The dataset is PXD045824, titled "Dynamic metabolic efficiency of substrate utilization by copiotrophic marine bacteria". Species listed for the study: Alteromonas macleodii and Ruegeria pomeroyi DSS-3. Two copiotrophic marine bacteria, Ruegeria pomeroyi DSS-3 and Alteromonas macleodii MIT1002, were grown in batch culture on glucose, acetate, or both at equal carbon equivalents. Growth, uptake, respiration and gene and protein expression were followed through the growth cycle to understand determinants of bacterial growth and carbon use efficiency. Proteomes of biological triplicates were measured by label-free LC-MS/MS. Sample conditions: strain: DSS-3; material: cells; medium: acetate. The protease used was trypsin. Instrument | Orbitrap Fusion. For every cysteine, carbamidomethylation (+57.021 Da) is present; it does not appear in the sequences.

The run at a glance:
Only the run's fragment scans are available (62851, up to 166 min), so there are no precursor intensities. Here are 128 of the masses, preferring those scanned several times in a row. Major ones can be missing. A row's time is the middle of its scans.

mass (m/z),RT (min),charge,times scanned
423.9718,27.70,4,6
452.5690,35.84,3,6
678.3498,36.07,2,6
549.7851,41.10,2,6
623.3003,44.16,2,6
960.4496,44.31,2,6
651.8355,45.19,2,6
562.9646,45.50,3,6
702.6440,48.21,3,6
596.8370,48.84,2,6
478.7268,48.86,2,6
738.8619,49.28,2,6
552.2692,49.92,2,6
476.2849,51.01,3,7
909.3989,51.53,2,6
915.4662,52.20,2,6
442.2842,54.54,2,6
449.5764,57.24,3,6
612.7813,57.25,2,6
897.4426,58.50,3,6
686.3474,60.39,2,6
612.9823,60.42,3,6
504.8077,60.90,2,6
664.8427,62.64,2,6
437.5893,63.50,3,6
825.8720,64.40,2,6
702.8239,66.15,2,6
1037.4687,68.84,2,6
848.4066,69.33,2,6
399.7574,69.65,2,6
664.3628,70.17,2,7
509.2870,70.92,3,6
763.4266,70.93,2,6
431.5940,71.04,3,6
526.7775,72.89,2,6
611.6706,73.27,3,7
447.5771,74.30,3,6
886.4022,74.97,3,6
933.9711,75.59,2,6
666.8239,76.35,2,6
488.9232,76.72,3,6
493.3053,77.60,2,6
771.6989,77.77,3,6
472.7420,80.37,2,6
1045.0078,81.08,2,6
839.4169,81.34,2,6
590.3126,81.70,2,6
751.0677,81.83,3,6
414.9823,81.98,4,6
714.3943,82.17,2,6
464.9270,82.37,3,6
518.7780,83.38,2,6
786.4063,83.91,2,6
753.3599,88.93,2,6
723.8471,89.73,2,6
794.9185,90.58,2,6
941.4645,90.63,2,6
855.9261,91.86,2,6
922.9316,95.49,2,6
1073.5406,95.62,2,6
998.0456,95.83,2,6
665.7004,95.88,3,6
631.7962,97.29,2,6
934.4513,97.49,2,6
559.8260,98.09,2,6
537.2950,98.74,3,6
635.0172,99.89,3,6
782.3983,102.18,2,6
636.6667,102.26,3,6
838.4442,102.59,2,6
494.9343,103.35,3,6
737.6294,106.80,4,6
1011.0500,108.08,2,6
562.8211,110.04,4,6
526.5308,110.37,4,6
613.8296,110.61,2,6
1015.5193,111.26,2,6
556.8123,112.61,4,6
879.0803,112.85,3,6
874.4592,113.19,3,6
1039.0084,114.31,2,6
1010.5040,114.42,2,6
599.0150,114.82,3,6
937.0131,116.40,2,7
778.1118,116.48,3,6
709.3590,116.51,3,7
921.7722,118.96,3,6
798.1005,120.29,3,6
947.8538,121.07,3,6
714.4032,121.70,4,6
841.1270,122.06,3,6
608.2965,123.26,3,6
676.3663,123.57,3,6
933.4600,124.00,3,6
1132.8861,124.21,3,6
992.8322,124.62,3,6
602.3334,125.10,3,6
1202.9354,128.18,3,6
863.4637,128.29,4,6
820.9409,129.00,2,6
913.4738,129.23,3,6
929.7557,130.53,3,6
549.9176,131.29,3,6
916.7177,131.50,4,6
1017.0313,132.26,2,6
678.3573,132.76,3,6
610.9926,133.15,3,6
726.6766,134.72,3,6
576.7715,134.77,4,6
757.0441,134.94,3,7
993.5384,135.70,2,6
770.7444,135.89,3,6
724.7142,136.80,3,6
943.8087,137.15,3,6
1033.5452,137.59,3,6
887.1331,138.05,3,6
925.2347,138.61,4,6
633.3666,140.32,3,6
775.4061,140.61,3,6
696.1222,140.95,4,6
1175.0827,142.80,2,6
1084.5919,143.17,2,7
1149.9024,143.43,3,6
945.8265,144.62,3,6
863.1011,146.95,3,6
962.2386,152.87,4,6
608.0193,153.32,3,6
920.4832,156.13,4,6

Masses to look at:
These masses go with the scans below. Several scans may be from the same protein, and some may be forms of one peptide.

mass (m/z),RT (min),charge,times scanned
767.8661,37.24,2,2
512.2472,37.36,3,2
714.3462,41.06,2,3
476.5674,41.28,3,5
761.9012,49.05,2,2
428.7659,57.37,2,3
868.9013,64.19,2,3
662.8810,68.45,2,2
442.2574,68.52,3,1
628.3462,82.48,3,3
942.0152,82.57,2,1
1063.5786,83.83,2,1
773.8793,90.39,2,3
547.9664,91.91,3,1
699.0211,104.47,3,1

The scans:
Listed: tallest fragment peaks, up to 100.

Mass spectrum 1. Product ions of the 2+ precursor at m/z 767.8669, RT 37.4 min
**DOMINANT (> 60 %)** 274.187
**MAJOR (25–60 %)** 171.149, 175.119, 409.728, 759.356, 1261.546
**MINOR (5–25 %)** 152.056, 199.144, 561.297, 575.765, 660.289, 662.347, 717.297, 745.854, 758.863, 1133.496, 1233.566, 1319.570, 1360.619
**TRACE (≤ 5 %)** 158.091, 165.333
Rank 1: VVGECGDRTGTEVR
Confidence: very high
From: DNA gyrase subunit B (gyrB, Q5LWU8)
Marked peaks: y1 175.119, y2 274.187, y5 561.297, y6 662.347, y7^2 409.728, y10^2 575.765, b2 199.144, b12 1261.546, b13 1360.619, y1-NH3 158.091, y10-NH3 1133.496, y12-NH3 1319.570, y12-NH3^2 660.289, a2 171.149, parent-H2O^2 758.863, parent-NH3^2 759.356

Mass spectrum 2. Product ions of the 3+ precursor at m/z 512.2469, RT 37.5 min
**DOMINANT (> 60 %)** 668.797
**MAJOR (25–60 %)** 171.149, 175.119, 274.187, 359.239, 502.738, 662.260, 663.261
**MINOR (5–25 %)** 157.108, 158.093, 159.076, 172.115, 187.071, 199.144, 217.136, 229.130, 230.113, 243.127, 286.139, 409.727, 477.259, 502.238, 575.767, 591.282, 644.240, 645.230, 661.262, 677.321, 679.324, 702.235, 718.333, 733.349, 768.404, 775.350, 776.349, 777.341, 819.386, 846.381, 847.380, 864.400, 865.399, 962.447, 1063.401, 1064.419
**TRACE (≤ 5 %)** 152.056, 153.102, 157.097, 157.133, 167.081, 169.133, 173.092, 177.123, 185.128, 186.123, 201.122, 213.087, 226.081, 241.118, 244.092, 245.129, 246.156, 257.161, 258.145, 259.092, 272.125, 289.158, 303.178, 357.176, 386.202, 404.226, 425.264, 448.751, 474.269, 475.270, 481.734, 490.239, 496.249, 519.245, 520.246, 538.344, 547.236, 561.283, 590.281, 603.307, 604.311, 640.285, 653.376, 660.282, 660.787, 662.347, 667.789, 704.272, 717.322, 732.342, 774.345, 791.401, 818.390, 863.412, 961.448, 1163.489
The same neutral mass as scan 1, at another charge and at about the same time. Shared peaks include scan 1's b2, y1, y2, y6, y7^2 and y10^2.
Rank 1: VVGECGDRTGTEVR
Confidence: very high
From: DNA gyrase subunit B (gyrB, Q5LWU8)
Marked peaks: y1 175.119, y2 274.187, y6 662.347, y7^2 409.727, y10^2 575.767, y11^2 640.285, y12^2 668.797, y13^2 718.333, b2 199.144, y1-H2O 157.108, y1-NH3 158.093, y2-NH3 257.161, y3-NH3 386.202, y12-NH3^2 660.282, a2 171.149, internal-VGE 286.139, y12-NH3^2+i 660.787

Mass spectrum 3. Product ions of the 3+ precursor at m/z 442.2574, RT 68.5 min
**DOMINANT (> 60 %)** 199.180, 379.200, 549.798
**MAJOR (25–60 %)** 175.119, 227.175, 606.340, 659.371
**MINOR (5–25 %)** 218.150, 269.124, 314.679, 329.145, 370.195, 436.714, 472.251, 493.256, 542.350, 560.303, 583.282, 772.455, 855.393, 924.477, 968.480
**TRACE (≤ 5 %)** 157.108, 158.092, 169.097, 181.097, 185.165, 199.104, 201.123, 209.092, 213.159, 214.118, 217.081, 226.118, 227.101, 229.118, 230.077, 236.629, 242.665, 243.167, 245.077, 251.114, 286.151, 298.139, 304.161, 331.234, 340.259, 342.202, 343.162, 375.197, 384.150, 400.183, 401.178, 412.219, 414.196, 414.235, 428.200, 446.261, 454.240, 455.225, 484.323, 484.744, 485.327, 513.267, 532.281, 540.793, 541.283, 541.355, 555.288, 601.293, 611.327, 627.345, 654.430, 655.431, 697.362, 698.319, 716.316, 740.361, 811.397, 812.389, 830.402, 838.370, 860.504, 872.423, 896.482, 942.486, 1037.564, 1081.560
Rank 1: IILIDERPAER
Confidence: very high
From: DNA gyrase subunit B (gyrB, Q5LWU8)
Marked peaks: y1 175.119, y2 304.161, y3 375.197, y4 472.251, y4^2 236.629, y5^2 314.679, y6^2 379.200, y7 872.423, y7^2 436.714, y8^2 493.256, y9^2 549.798, y10^2 606.340, b2 227.175, b3 340.259, y1-H2O 157.108, y1-NH3 158.092, y2-H2O 286.151, y4-H2O 454.240, y4-NH3 455.225, y5-NH3 611.327, y6-NH3 740.361, y6-H2O^2 370.195, y7-NH3 855.393, y7-NH3^2 428.200, y8-NH3 968.480, y8-NH3^2 484.744, y9-NH3 1081.560, y9-H2O^2 540.793, y9-NH3^2 541.283, a2 199.180, internal-PA 169.097, internal-ID-CO 201.123, internal-DE-CO 217.081, internal-ID 229.118, internal-DE 245.077, internal-PAE 298.139, internal-LID 342.202, internal-DER 401.178

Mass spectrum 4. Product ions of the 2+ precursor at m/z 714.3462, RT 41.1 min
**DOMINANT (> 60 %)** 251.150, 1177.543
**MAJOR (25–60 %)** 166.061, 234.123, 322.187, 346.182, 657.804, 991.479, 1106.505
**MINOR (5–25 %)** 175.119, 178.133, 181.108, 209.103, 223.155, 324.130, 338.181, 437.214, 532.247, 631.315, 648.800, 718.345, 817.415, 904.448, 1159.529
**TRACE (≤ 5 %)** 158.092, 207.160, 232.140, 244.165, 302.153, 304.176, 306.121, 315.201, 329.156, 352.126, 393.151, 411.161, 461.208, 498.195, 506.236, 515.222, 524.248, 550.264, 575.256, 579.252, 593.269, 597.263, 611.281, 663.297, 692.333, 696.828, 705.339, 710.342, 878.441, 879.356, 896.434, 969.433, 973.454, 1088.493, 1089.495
Rank 1: IHADSSVSVADNGR
Confidence: very high
From: DNA gyrase subunit B (gyrB, Q5LWU8)
Marked peaks: y1 175.119, y2 232.140, y3 346.182, y4 461.208, y5 532.247, y6 631.315, y7 718.345, y8 817.415, y9 904.448, y10 991.479, y11 1106.505, y12 1177.543, y13^2 657.804, b2 251.150, b3 322.187, b4 437.214, b5 524.248, b6 611.281, b7 710.342, y1-NH3 158.092, y3-NH3 329.156, y5-NH3 515.222, y11-H2O 1088.493, y12-H2O 1159.529, y13-H2O^2 648.800, b3-H2O 304.176, b5-H2O 506.236, b6-H2O 593.269, b7-H2O 692.333, b9-H2O 878.441, a2 223.155, parent-H2O^2 705.339, internal-HA-CO 181.108, internal-HA 209.103, internal-HAD 324.130, internal-HADS 411.161

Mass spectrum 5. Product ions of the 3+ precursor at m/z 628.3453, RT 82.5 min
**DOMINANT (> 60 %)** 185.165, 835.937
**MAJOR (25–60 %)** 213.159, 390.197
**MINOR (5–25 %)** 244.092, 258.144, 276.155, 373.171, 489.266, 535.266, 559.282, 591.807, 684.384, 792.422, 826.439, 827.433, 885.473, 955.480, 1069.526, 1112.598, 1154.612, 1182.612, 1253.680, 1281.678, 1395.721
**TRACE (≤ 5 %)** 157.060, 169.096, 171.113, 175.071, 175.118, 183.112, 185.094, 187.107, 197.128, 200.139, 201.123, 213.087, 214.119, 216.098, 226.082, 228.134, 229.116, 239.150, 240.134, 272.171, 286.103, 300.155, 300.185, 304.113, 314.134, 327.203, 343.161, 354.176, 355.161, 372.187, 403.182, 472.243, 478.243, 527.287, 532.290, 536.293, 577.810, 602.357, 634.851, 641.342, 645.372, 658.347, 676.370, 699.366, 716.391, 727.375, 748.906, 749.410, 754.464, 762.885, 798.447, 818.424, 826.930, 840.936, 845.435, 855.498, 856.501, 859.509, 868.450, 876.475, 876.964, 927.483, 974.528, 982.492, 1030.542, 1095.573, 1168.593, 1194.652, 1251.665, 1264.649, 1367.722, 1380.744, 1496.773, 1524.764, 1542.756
Rank 1: LVSSEVRPAVENLVNEK
Confidence: very high
From: DNA gyrase subunit B (gyrB, Q5LWU8)
Marked peaks: y2 276.155, y3 390.197, y4 489.266, y6 716.391, y7 845.435, y10 1112.598, y11^2 634.851, y12^2 684.384, y13^2 748.906, y14^2 792.422, y15^2 835.937, y16^2 885.473, b2 213.159, b12 1281.678, b12^2 641.342, y2-H2O 258.144, y3-H2O 372.187, y3-NH3 373.171, y4-NH3 472.243, y6-NH3 699.366, y8-NH3 927.483, y10-NH3 1095.573, y11-NH3 1251.665, y15-H2O^2 826.930, y16-H2O^2 876.475, y16-NH3^2 876.964, b12-NH3 1264.649, a2 185.165, a12 1253.680, internal-SS-H2O 157.060, internal-PA 169.096, internal-AV 171.113, internal-SS 175.071, internal-VS 187.107, internal-NL-CO 200.139, internal-EV-CO 201.123, internal-VN 214.119, internal-EN-CO 216.098, internal-EN-H2O 226.082, internal-NL 228.134, internal-EV 229.116, internal-EN 244.092, internal-SSE-H2O 286.103, internal-AVE 300.155, internal-SSE 304.113, internal-NLV 327.203, internal-VEN 343.161, internal-VSSE 403.182, y13^2+i 749.410

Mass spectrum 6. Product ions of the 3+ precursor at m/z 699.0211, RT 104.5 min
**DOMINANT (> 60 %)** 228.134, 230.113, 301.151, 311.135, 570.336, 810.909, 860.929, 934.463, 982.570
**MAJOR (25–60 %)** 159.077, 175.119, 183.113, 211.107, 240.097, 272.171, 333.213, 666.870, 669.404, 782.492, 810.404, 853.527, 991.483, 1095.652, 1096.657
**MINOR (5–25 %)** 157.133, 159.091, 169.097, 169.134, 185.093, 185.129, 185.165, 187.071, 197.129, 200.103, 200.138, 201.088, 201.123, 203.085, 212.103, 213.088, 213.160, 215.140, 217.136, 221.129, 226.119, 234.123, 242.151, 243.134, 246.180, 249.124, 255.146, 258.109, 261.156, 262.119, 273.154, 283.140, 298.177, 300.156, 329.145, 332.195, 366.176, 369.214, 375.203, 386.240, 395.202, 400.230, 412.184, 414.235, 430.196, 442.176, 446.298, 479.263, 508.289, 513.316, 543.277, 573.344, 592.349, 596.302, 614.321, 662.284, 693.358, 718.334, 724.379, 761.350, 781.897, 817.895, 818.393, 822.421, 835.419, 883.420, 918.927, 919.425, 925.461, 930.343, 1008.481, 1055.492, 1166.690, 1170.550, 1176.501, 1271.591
Rank 1: INFTGDDAREGLTCVLSVK
Confidence: very high
From: DNA gyrase subunit B (gyrB, Q5LWU8)
Marked peaks: y2 246.180, y3 333.213, y4 446.298, y12^2 666.870, y13^2 724.379, y14^2 781.897, y15^2 810.404, y16^2 860.929, y17^2 934.463, y18^2 991.483, b2 228.134, b3 375.203, y4-NH3^2 215.140, y17-H2O^2 925.461, b2-NH3 211.107, b12-H2O 1271.591, a2 200.138, internal-EGL 300.156, y15^2+i 810.909

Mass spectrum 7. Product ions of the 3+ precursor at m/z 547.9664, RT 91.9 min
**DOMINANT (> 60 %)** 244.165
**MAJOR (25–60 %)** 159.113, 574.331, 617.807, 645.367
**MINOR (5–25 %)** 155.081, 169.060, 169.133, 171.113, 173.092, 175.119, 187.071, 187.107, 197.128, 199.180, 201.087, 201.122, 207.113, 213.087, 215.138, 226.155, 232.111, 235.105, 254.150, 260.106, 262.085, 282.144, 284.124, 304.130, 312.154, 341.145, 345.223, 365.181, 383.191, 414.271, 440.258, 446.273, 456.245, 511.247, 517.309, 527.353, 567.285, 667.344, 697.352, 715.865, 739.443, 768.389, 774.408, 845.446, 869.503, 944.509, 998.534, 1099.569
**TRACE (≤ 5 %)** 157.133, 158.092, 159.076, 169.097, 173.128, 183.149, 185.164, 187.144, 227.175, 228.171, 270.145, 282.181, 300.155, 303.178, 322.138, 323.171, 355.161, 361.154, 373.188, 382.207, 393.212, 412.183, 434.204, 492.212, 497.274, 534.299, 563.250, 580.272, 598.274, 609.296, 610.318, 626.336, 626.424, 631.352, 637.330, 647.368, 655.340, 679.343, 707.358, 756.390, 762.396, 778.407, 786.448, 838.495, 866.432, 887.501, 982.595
Rank 1: EGLTCVLSVKVPDPK
Confidence: high
From: DNA gyrase subunit B (gyrB, Q5LWU8)
Marked peaks: y2 244.165, y4 456.245, y8 869.503, y9 982.595, b2 187.071, b3 300.155, y2-H2O 226.155, b2-H2O 169.060, b3-H2O 282.144, b4-H2O 383.191, a2 159.076, internal-VPD 312.154, internal-TCV 361.154, internal-CVL 373.188, internal-SVKV 414.271

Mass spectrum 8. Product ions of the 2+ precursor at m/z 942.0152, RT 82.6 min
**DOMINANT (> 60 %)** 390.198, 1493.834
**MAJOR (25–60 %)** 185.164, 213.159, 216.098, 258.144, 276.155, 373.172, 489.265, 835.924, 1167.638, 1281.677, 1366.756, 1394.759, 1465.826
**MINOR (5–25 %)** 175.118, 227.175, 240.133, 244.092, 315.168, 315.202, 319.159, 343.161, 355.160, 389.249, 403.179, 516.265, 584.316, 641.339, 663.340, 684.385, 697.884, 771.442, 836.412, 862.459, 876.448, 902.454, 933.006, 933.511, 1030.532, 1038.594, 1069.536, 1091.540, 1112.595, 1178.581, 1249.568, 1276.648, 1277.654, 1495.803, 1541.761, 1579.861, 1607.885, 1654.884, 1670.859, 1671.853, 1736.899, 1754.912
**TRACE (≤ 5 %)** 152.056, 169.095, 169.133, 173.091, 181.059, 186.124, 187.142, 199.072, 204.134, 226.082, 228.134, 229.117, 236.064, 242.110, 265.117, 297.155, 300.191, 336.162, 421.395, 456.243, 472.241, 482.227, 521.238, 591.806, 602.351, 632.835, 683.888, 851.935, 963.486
The same neutral mass as scan 5, at another charge and at about the same time. Recurring here: that scan's b2, b12, b12^2, y2, y3, y4, y10 and y12^2.
Rank 1: LVSSEVRPAVENLVNEK
Confidence: very high
From: DNA gyrase subunit B (gyrB, Q5LWU8)
Marked peaks: y2 276.155, y3 390.198, y4 489.265, y5 602.351, y10 1112.595, y12^2 684.385, y15 1670.859, b2 213.159, b3 300.191, b5 516.265, b7 771.442, b10 1038.594, b11 1167.638, b11^2 584.316, b12 1281.677, b12^2 641.339, b13 1394.759, b13^2 697.884, b14 1493.834, b15 1607.885, b16 1736.899, y2-H2O 258.144, y3-NH3 373.172, y4-NH3 472.241, b12-NH3^2 632.835, a2 185.164, a14 1465.826, parent-H2O^2 933.006, parent-NH3^2 933.511, internal-PA 169.095, internal-EN-CO 216.098, internal-EN-H2O 226.082, internal-NL 228.134, internal-EV 229.117, internal-EN 244.092, internal-VEN 343.161, internal-VSSE 403.179, internal-VENL 456.243, y15+i 1671.853

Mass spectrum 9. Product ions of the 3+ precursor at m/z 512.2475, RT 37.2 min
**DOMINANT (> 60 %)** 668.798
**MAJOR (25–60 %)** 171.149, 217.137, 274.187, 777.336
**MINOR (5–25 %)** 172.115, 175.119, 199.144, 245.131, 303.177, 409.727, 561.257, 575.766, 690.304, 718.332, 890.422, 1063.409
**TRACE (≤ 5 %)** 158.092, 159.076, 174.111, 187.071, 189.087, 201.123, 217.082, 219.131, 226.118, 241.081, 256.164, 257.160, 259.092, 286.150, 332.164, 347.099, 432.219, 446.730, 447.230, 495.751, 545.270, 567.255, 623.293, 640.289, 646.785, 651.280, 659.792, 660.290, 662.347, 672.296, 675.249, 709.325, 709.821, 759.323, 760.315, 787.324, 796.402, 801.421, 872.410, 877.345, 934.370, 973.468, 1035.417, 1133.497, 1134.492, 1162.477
Same neutral mass as scan 1, in a different charge state and at about the same time. The peaks in common include that scan's b2, y1, y2, y6, y7^2 and y10^2.
Rank 1: VVGECGDRTGTEVR
Confidence: very high
From: DNA gyrase subunit B (gyrB, Q5LWU8)
Marked peaks: y1 175.119, y2 274.187, y6 662.347, y7^2 409.727, y9^2 495.751, y10^2 575.766, y11^2 640.289, y12^2 668.798, y13^2 718.332, b2 199.144, b3 256.164, y1-NH3 158.092, y2-NH3 257.160, y7-NH3 801.421, y9-NH3 973.468, y10-NH3 1133.497, y10-NH3^2 567.255, y12-H2O^2 659.792, y12-NH3^2 660.290, y13-H2O^2 709.325, y13-NH3^2 709.821, b13-NH3^2 672.296, a2 171.149, internal-TG 159.076, internal-GE 187.071, internal-GEC 347.099
Apparently also in the isolation window: MLSEEEQR, 2+, precursor 511.24. Ions: b2 245.131, y2 303.177, b3 332.164, y3 432.219, y5 690.304, y6 777.336, y7 890.422

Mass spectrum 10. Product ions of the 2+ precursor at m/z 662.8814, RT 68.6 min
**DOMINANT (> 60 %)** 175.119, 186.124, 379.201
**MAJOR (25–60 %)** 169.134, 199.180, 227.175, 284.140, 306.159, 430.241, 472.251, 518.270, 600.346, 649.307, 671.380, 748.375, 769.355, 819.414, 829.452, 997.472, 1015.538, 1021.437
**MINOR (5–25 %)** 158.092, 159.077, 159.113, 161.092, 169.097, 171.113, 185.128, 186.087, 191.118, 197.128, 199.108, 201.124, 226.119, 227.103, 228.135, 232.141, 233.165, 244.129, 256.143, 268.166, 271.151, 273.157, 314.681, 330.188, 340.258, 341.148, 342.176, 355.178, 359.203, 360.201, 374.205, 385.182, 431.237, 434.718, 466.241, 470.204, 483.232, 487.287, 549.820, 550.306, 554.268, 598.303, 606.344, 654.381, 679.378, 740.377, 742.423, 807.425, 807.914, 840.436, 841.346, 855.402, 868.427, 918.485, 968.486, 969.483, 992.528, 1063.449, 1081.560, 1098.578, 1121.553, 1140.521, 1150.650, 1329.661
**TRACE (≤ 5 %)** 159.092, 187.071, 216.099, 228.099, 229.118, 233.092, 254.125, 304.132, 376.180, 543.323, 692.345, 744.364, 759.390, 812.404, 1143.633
The same neutral mass as scan 3, in a different charge state and at about the same time. Recurring here: scan 3's b2, b3, y1, y4, y5^2, y6^2 and y10^2.
Rank 1: IILIDERPAER
Confidence: very high
From: DNA gyrase subunit B (gyrB, Q5LWU8)
Marked peaks: y1 175.119, y4 472.251, y5^2 314.681, y6^2 379.201, y9 1098.578, y10^2 606.344, b2 227.175, b3 340.258, b10 1150.650, y1-NH3 158.092, y6-NH3 740.377, y7-NH3 855.402, y8-NH3 968.486, y9-NH3 1081.560, a2 199.180, y8-NH3+i 969.483
Apparently also in the isolation window: TSGKPWADKPVAVMSAAGGR, 3+, precursor 662.68. Ions: y2 232.141, y4 360.201, b4 374.205, y5 431.237, y6 518.270, y7 649.307, y8 748.375, y9 819.414, y10 918.485, y11 1015.538, y12 1143.633

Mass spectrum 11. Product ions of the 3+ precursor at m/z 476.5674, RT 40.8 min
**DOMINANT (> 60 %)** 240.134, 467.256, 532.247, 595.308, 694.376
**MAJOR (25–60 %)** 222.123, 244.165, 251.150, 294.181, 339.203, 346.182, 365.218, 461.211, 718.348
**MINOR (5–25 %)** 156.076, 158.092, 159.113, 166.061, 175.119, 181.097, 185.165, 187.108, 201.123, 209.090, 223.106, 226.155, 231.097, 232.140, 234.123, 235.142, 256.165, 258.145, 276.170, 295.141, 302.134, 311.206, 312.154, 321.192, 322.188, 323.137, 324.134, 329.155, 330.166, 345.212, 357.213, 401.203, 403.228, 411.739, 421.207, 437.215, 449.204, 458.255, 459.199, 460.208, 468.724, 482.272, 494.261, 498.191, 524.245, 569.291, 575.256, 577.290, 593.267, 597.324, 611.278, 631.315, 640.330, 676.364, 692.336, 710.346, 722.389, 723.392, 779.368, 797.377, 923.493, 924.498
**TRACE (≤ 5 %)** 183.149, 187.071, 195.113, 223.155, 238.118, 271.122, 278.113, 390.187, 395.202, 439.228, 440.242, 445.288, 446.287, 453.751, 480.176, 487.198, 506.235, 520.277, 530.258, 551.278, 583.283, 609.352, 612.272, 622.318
The same neutral mass as scan 4, in a different charge state and at about the same time. The peaks in common include scan 4's b7, y1, y2, y3, y4, y5, y6 and y7.
Rank 1: IHADSSVSVADNGR
Confidence: very high
From: DNA gyrase subunit B (gyrB, Q5LWU8)
Marked peaks: y1 175.119, y2 232.140, y3 346.182, y4 461.211, y5 532.247, y6 631.315, y7 718.348, b2 251.150, b3 322.188, b4 437.215, b5 524.245, b6 611.278, b7 710.346, b8 797.377, y1-NH3 158.092, y3-NH3 329.155, b5-H2O 506.235, b6-H2O 593.267, b7-H2O 692.336, b8-H2O 779.368, b8-H2O^2 390.187, a2 223.155, a6 583.283
Apparently also in the isolation window: EKVTEAFK, 2+, precursor 476.26. Ions: b2 258.145, y2 294.181, b3 357.213, y3 365.218, y4 494.261, y5 595.308, y6 694.376

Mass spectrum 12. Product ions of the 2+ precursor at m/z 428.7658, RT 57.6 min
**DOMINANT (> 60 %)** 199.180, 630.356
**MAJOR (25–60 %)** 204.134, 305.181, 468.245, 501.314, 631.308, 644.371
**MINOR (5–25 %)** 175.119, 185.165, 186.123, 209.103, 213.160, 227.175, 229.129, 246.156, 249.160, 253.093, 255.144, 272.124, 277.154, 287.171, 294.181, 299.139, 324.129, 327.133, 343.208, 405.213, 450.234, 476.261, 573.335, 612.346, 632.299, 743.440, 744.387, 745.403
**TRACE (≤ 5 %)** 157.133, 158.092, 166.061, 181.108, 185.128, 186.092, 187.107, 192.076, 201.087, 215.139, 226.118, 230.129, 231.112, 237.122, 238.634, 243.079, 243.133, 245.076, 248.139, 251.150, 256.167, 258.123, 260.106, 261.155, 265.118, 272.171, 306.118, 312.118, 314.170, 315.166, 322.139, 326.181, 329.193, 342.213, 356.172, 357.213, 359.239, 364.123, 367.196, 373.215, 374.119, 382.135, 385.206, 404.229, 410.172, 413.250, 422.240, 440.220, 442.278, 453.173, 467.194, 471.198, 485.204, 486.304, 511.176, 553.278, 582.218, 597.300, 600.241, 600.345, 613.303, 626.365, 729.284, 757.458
Rank 1: IIEAALAR
Confidence: very high
From: DNA gyrase subunit B (gyrB, Q5LWU8)
Marked peaks: y1 175.119, y2 246.156, y3 359.239, y5 501.314, y6 630.356, y7 743.440, b2 227.175, y1-NH3 158.092, y2-NH3 229.129, y3-NH3 342.213, y4-NH3 413.250, y6-H2O 612.346, a2 199.180, internal-AAL 256.167, internal-EAA 272.124, internal-IEA 314.170, internal-IEAA 385.206
Apparently also in the isolation window: FAHDEEMQFK, 3+, precursor 427.86. Ions: y2 294.181, b3 356.172, y3 422.240, b4 471.198, y4 553.278, b5 600.241, b6 729.284

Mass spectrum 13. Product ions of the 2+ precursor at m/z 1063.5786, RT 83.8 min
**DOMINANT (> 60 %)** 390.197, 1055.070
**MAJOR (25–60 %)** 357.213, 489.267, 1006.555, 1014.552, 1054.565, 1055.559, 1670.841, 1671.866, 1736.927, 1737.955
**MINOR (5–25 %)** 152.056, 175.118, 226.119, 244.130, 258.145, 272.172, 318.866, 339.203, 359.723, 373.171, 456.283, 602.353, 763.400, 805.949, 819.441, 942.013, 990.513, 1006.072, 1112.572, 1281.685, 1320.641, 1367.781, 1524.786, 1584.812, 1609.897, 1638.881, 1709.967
Compared with scan 8, this peptide measures about 243.13 Da heavier. Shared peaks include that scan's y3, y4, y5 and y15. Shifted by that mass, divided by the ion's charge: that scan's b2 to 456.283 (b4 here), b7 to 1014.552 (b9 here), b12 to 1524.786 (b14 here), b13^2 to 819.441 (b15^2 here), b14 to 1736.927 (b16 here).
Rank 1: DKLVSSEVRPAVENLVNEK
Confidence: very high
From: DNA gyrase subunit B (gyrB, Q5LWU8)
Marked peaks: y3 390.197, y4 489.267, y5 602.353, y12 1367.781, y15 1670.841, y17^2 942.013, y18^2 1006.072, b2 244.130, b3 357.213, b4 456.283, b9 1014.552, b14 1524.786, b15^2 819.441, b16 1736.927, b18^2 990.513, y2-H2O 258.145, y3-NH3 373.171, b2-H2O 226.119, b3-H2O 339.203, parent-H2O^2 1054.565, parent-NH3^2 1055.070

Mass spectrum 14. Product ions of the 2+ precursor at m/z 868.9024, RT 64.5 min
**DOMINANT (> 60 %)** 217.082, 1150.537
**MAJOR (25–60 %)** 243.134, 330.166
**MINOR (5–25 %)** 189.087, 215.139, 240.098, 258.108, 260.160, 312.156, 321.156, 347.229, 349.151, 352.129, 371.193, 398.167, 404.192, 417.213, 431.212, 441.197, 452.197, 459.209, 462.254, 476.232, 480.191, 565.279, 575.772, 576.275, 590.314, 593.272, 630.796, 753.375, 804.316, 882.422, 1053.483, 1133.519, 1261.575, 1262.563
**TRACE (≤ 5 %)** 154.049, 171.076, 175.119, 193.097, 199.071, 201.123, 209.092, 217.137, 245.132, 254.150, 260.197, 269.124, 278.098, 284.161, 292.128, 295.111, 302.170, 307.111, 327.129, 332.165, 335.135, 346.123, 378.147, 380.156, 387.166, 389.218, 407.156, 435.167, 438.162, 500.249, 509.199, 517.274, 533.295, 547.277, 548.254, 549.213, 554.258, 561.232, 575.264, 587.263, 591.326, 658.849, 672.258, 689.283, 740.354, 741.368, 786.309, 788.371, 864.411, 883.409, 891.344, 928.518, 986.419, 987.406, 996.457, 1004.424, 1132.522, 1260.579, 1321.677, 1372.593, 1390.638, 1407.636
Rank 1: SEIEQPGNEYGADSIK
Confidence: very high
From: DNA gyrase subunit B (gyrB, Q5LWU8)
Marked peaks: y2 260.197, y3 347.229, y4 462.254, y5 533.295, y6 590.314, y7 753.375, y8 882.422, y9 996.457, y10 1053.483, y11 1150.537, y11^2 575.772, y13 1407.636, b2 217.082, b3 330.166, b4 459.209, b5 587.263, y8-H2O 864.411, y11-H2O 1132.522, y11-NH3 1133.519, y12-H2O 1260.579, y12-NH3 1261.575, y12-H2O^2 630.796, b2-H2O 199.071, b3-H2O 312.156, b4-H2O 441.197, a2 189.087, a3 302.170, a4 431.212, internal-SI 201.123, internal-EI-CO 215.139, internal-EQ-H2O 240.098, internal-EI 243.134, internal-EQ 258.108, internal-PGN 269.124, internal-YGA 292.128, internal-IEQ 371.193, internal-PGNE 398.167, internal-NEY 407.156, internal-PGNEY 561.232, y11^2+i 576.275

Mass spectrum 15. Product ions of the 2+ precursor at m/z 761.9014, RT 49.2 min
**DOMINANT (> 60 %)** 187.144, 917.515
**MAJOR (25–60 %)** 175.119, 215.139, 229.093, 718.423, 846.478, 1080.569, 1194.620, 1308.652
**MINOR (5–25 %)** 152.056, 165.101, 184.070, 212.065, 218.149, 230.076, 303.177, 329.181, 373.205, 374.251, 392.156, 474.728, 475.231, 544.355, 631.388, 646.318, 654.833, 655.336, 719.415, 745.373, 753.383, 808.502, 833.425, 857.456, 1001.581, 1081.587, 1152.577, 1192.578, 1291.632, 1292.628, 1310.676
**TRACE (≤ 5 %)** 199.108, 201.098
Rank 1: TINNYAQSSGIAKR
Confidence: very high
From: DNA gyrase subunit B (gyrB, Q5LWU8)
Marked peaks: y1 175.119, y3 374.251, y5 544.355, y6 631.388, y7 718.423, y8 846.478, y9 917.515, y10 1080.569, y11 1194.620, y12 1308.652, y12^2 654.833, b2 215.139, b3 329.181, y12-NH3 1291.632, y12-NH3^2 646.318, a2 187.144, parent-NH3^2 753.383, internal-NN-CO 201.098, internal-NN 229.093, internal-NNY 392.156

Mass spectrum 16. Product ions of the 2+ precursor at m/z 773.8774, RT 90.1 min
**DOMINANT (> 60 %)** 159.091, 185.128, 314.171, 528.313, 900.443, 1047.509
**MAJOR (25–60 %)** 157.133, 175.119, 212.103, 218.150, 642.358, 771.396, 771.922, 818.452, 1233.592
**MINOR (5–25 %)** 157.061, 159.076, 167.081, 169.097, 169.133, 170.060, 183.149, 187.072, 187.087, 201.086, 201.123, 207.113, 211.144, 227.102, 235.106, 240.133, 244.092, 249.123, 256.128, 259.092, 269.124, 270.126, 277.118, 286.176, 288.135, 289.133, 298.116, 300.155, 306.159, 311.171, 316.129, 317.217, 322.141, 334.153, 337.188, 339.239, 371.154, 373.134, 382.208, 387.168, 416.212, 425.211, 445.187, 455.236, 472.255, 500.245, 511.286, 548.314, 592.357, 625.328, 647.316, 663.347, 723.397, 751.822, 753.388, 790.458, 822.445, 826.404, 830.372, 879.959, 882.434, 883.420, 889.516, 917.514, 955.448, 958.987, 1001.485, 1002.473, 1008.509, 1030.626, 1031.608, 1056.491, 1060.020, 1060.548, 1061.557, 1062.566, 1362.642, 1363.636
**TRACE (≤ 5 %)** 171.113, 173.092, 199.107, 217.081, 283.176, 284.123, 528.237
Rank 1: LAEWFEENPNVAK
Confidence: very high
From: DNA gyrase subunit B (gyrB, Q5LWU8)
Marked peaks: y2 218.150, y3 317.217, y5 528.313, y6 642.358, y7 771.396, y8 900.443, y9 1047.509, y10 1233.592, y11 1362.642, b2 185.128, b3 314.171, b4 500.245, b5 647.316, y2-NH3 201.123, y5-NH3 511.286, y6-NH3 625.328, y7-H2O 753.388, y8-H2O 882.434, y8-NH3 883.420, a2 157.133, a3 286.176, a4 472.255, internal-VA 171.113, internal-AE-CO 173.092, internal-AE 201.086, internal-NP 212.103, internal-EN 244.092, internal-FE-CO 249.123, internal-EE 259.092, internal-FE 277.118, internal-EW-CO 288.135, internal-EW-H2O 298.116, internal-WF-CO 306.159, internal-PNV 311.171, internal-EW 316.129, internal-WF 334.153, internal-EEN 373.134, internal-PNVA 382.208, internal-AEW 387.168, internal-NPNV 425.211, imm W 159.091, y11+i 1363.636

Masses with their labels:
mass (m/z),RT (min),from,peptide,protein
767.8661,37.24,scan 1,VVGECGDRTGTEVR,gyrB
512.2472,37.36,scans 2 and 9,VVGECGDRTGTEVR,gyrB
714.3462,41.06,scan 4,IHADSSVSVADNGR,gyrB
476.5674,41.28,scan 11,IHADSSVSVADNGR,gyrB
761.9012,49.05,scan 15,TINNYAQSSGIAKR,gyrB
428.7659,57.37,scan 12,IIEAALAR,gyrB
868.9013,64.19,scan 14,SEIEQPGNEYGADSIK,gyrB
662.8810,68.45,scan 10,IILIDERPAER,gyrB
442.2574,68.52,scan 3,IILIDERPAER,gyrB
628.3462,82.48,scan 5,LVSSEVRPAVENLVNEK,gyrB
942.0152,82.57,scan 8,LVSSEVRPAVENLVNEK,gyrB
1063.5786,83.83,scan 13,DKLVSSEVRPAVENLVNEK,gyrB
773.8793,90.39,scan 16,LAEWFEENPNVAK,gyrB
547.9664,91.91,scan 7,EGLTCVLSVKVPDPK,gyrB
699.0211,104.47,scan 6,INFTGDDAREGLTCVLSVK,gyrB

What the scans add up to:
- Scans 1, 2, 3, 4, 5, 6, 7, 8, 9, 10, 11, 12, 13, 14, 15 and 16: 11 peptides of DNA gyrase subunit B (gyrB, Q5LWU8). These scans cover residues 2-17, 69-82, 162-175, 209-219, 300-313, 316-339, 346-377 and 383-390 of its 805 residues.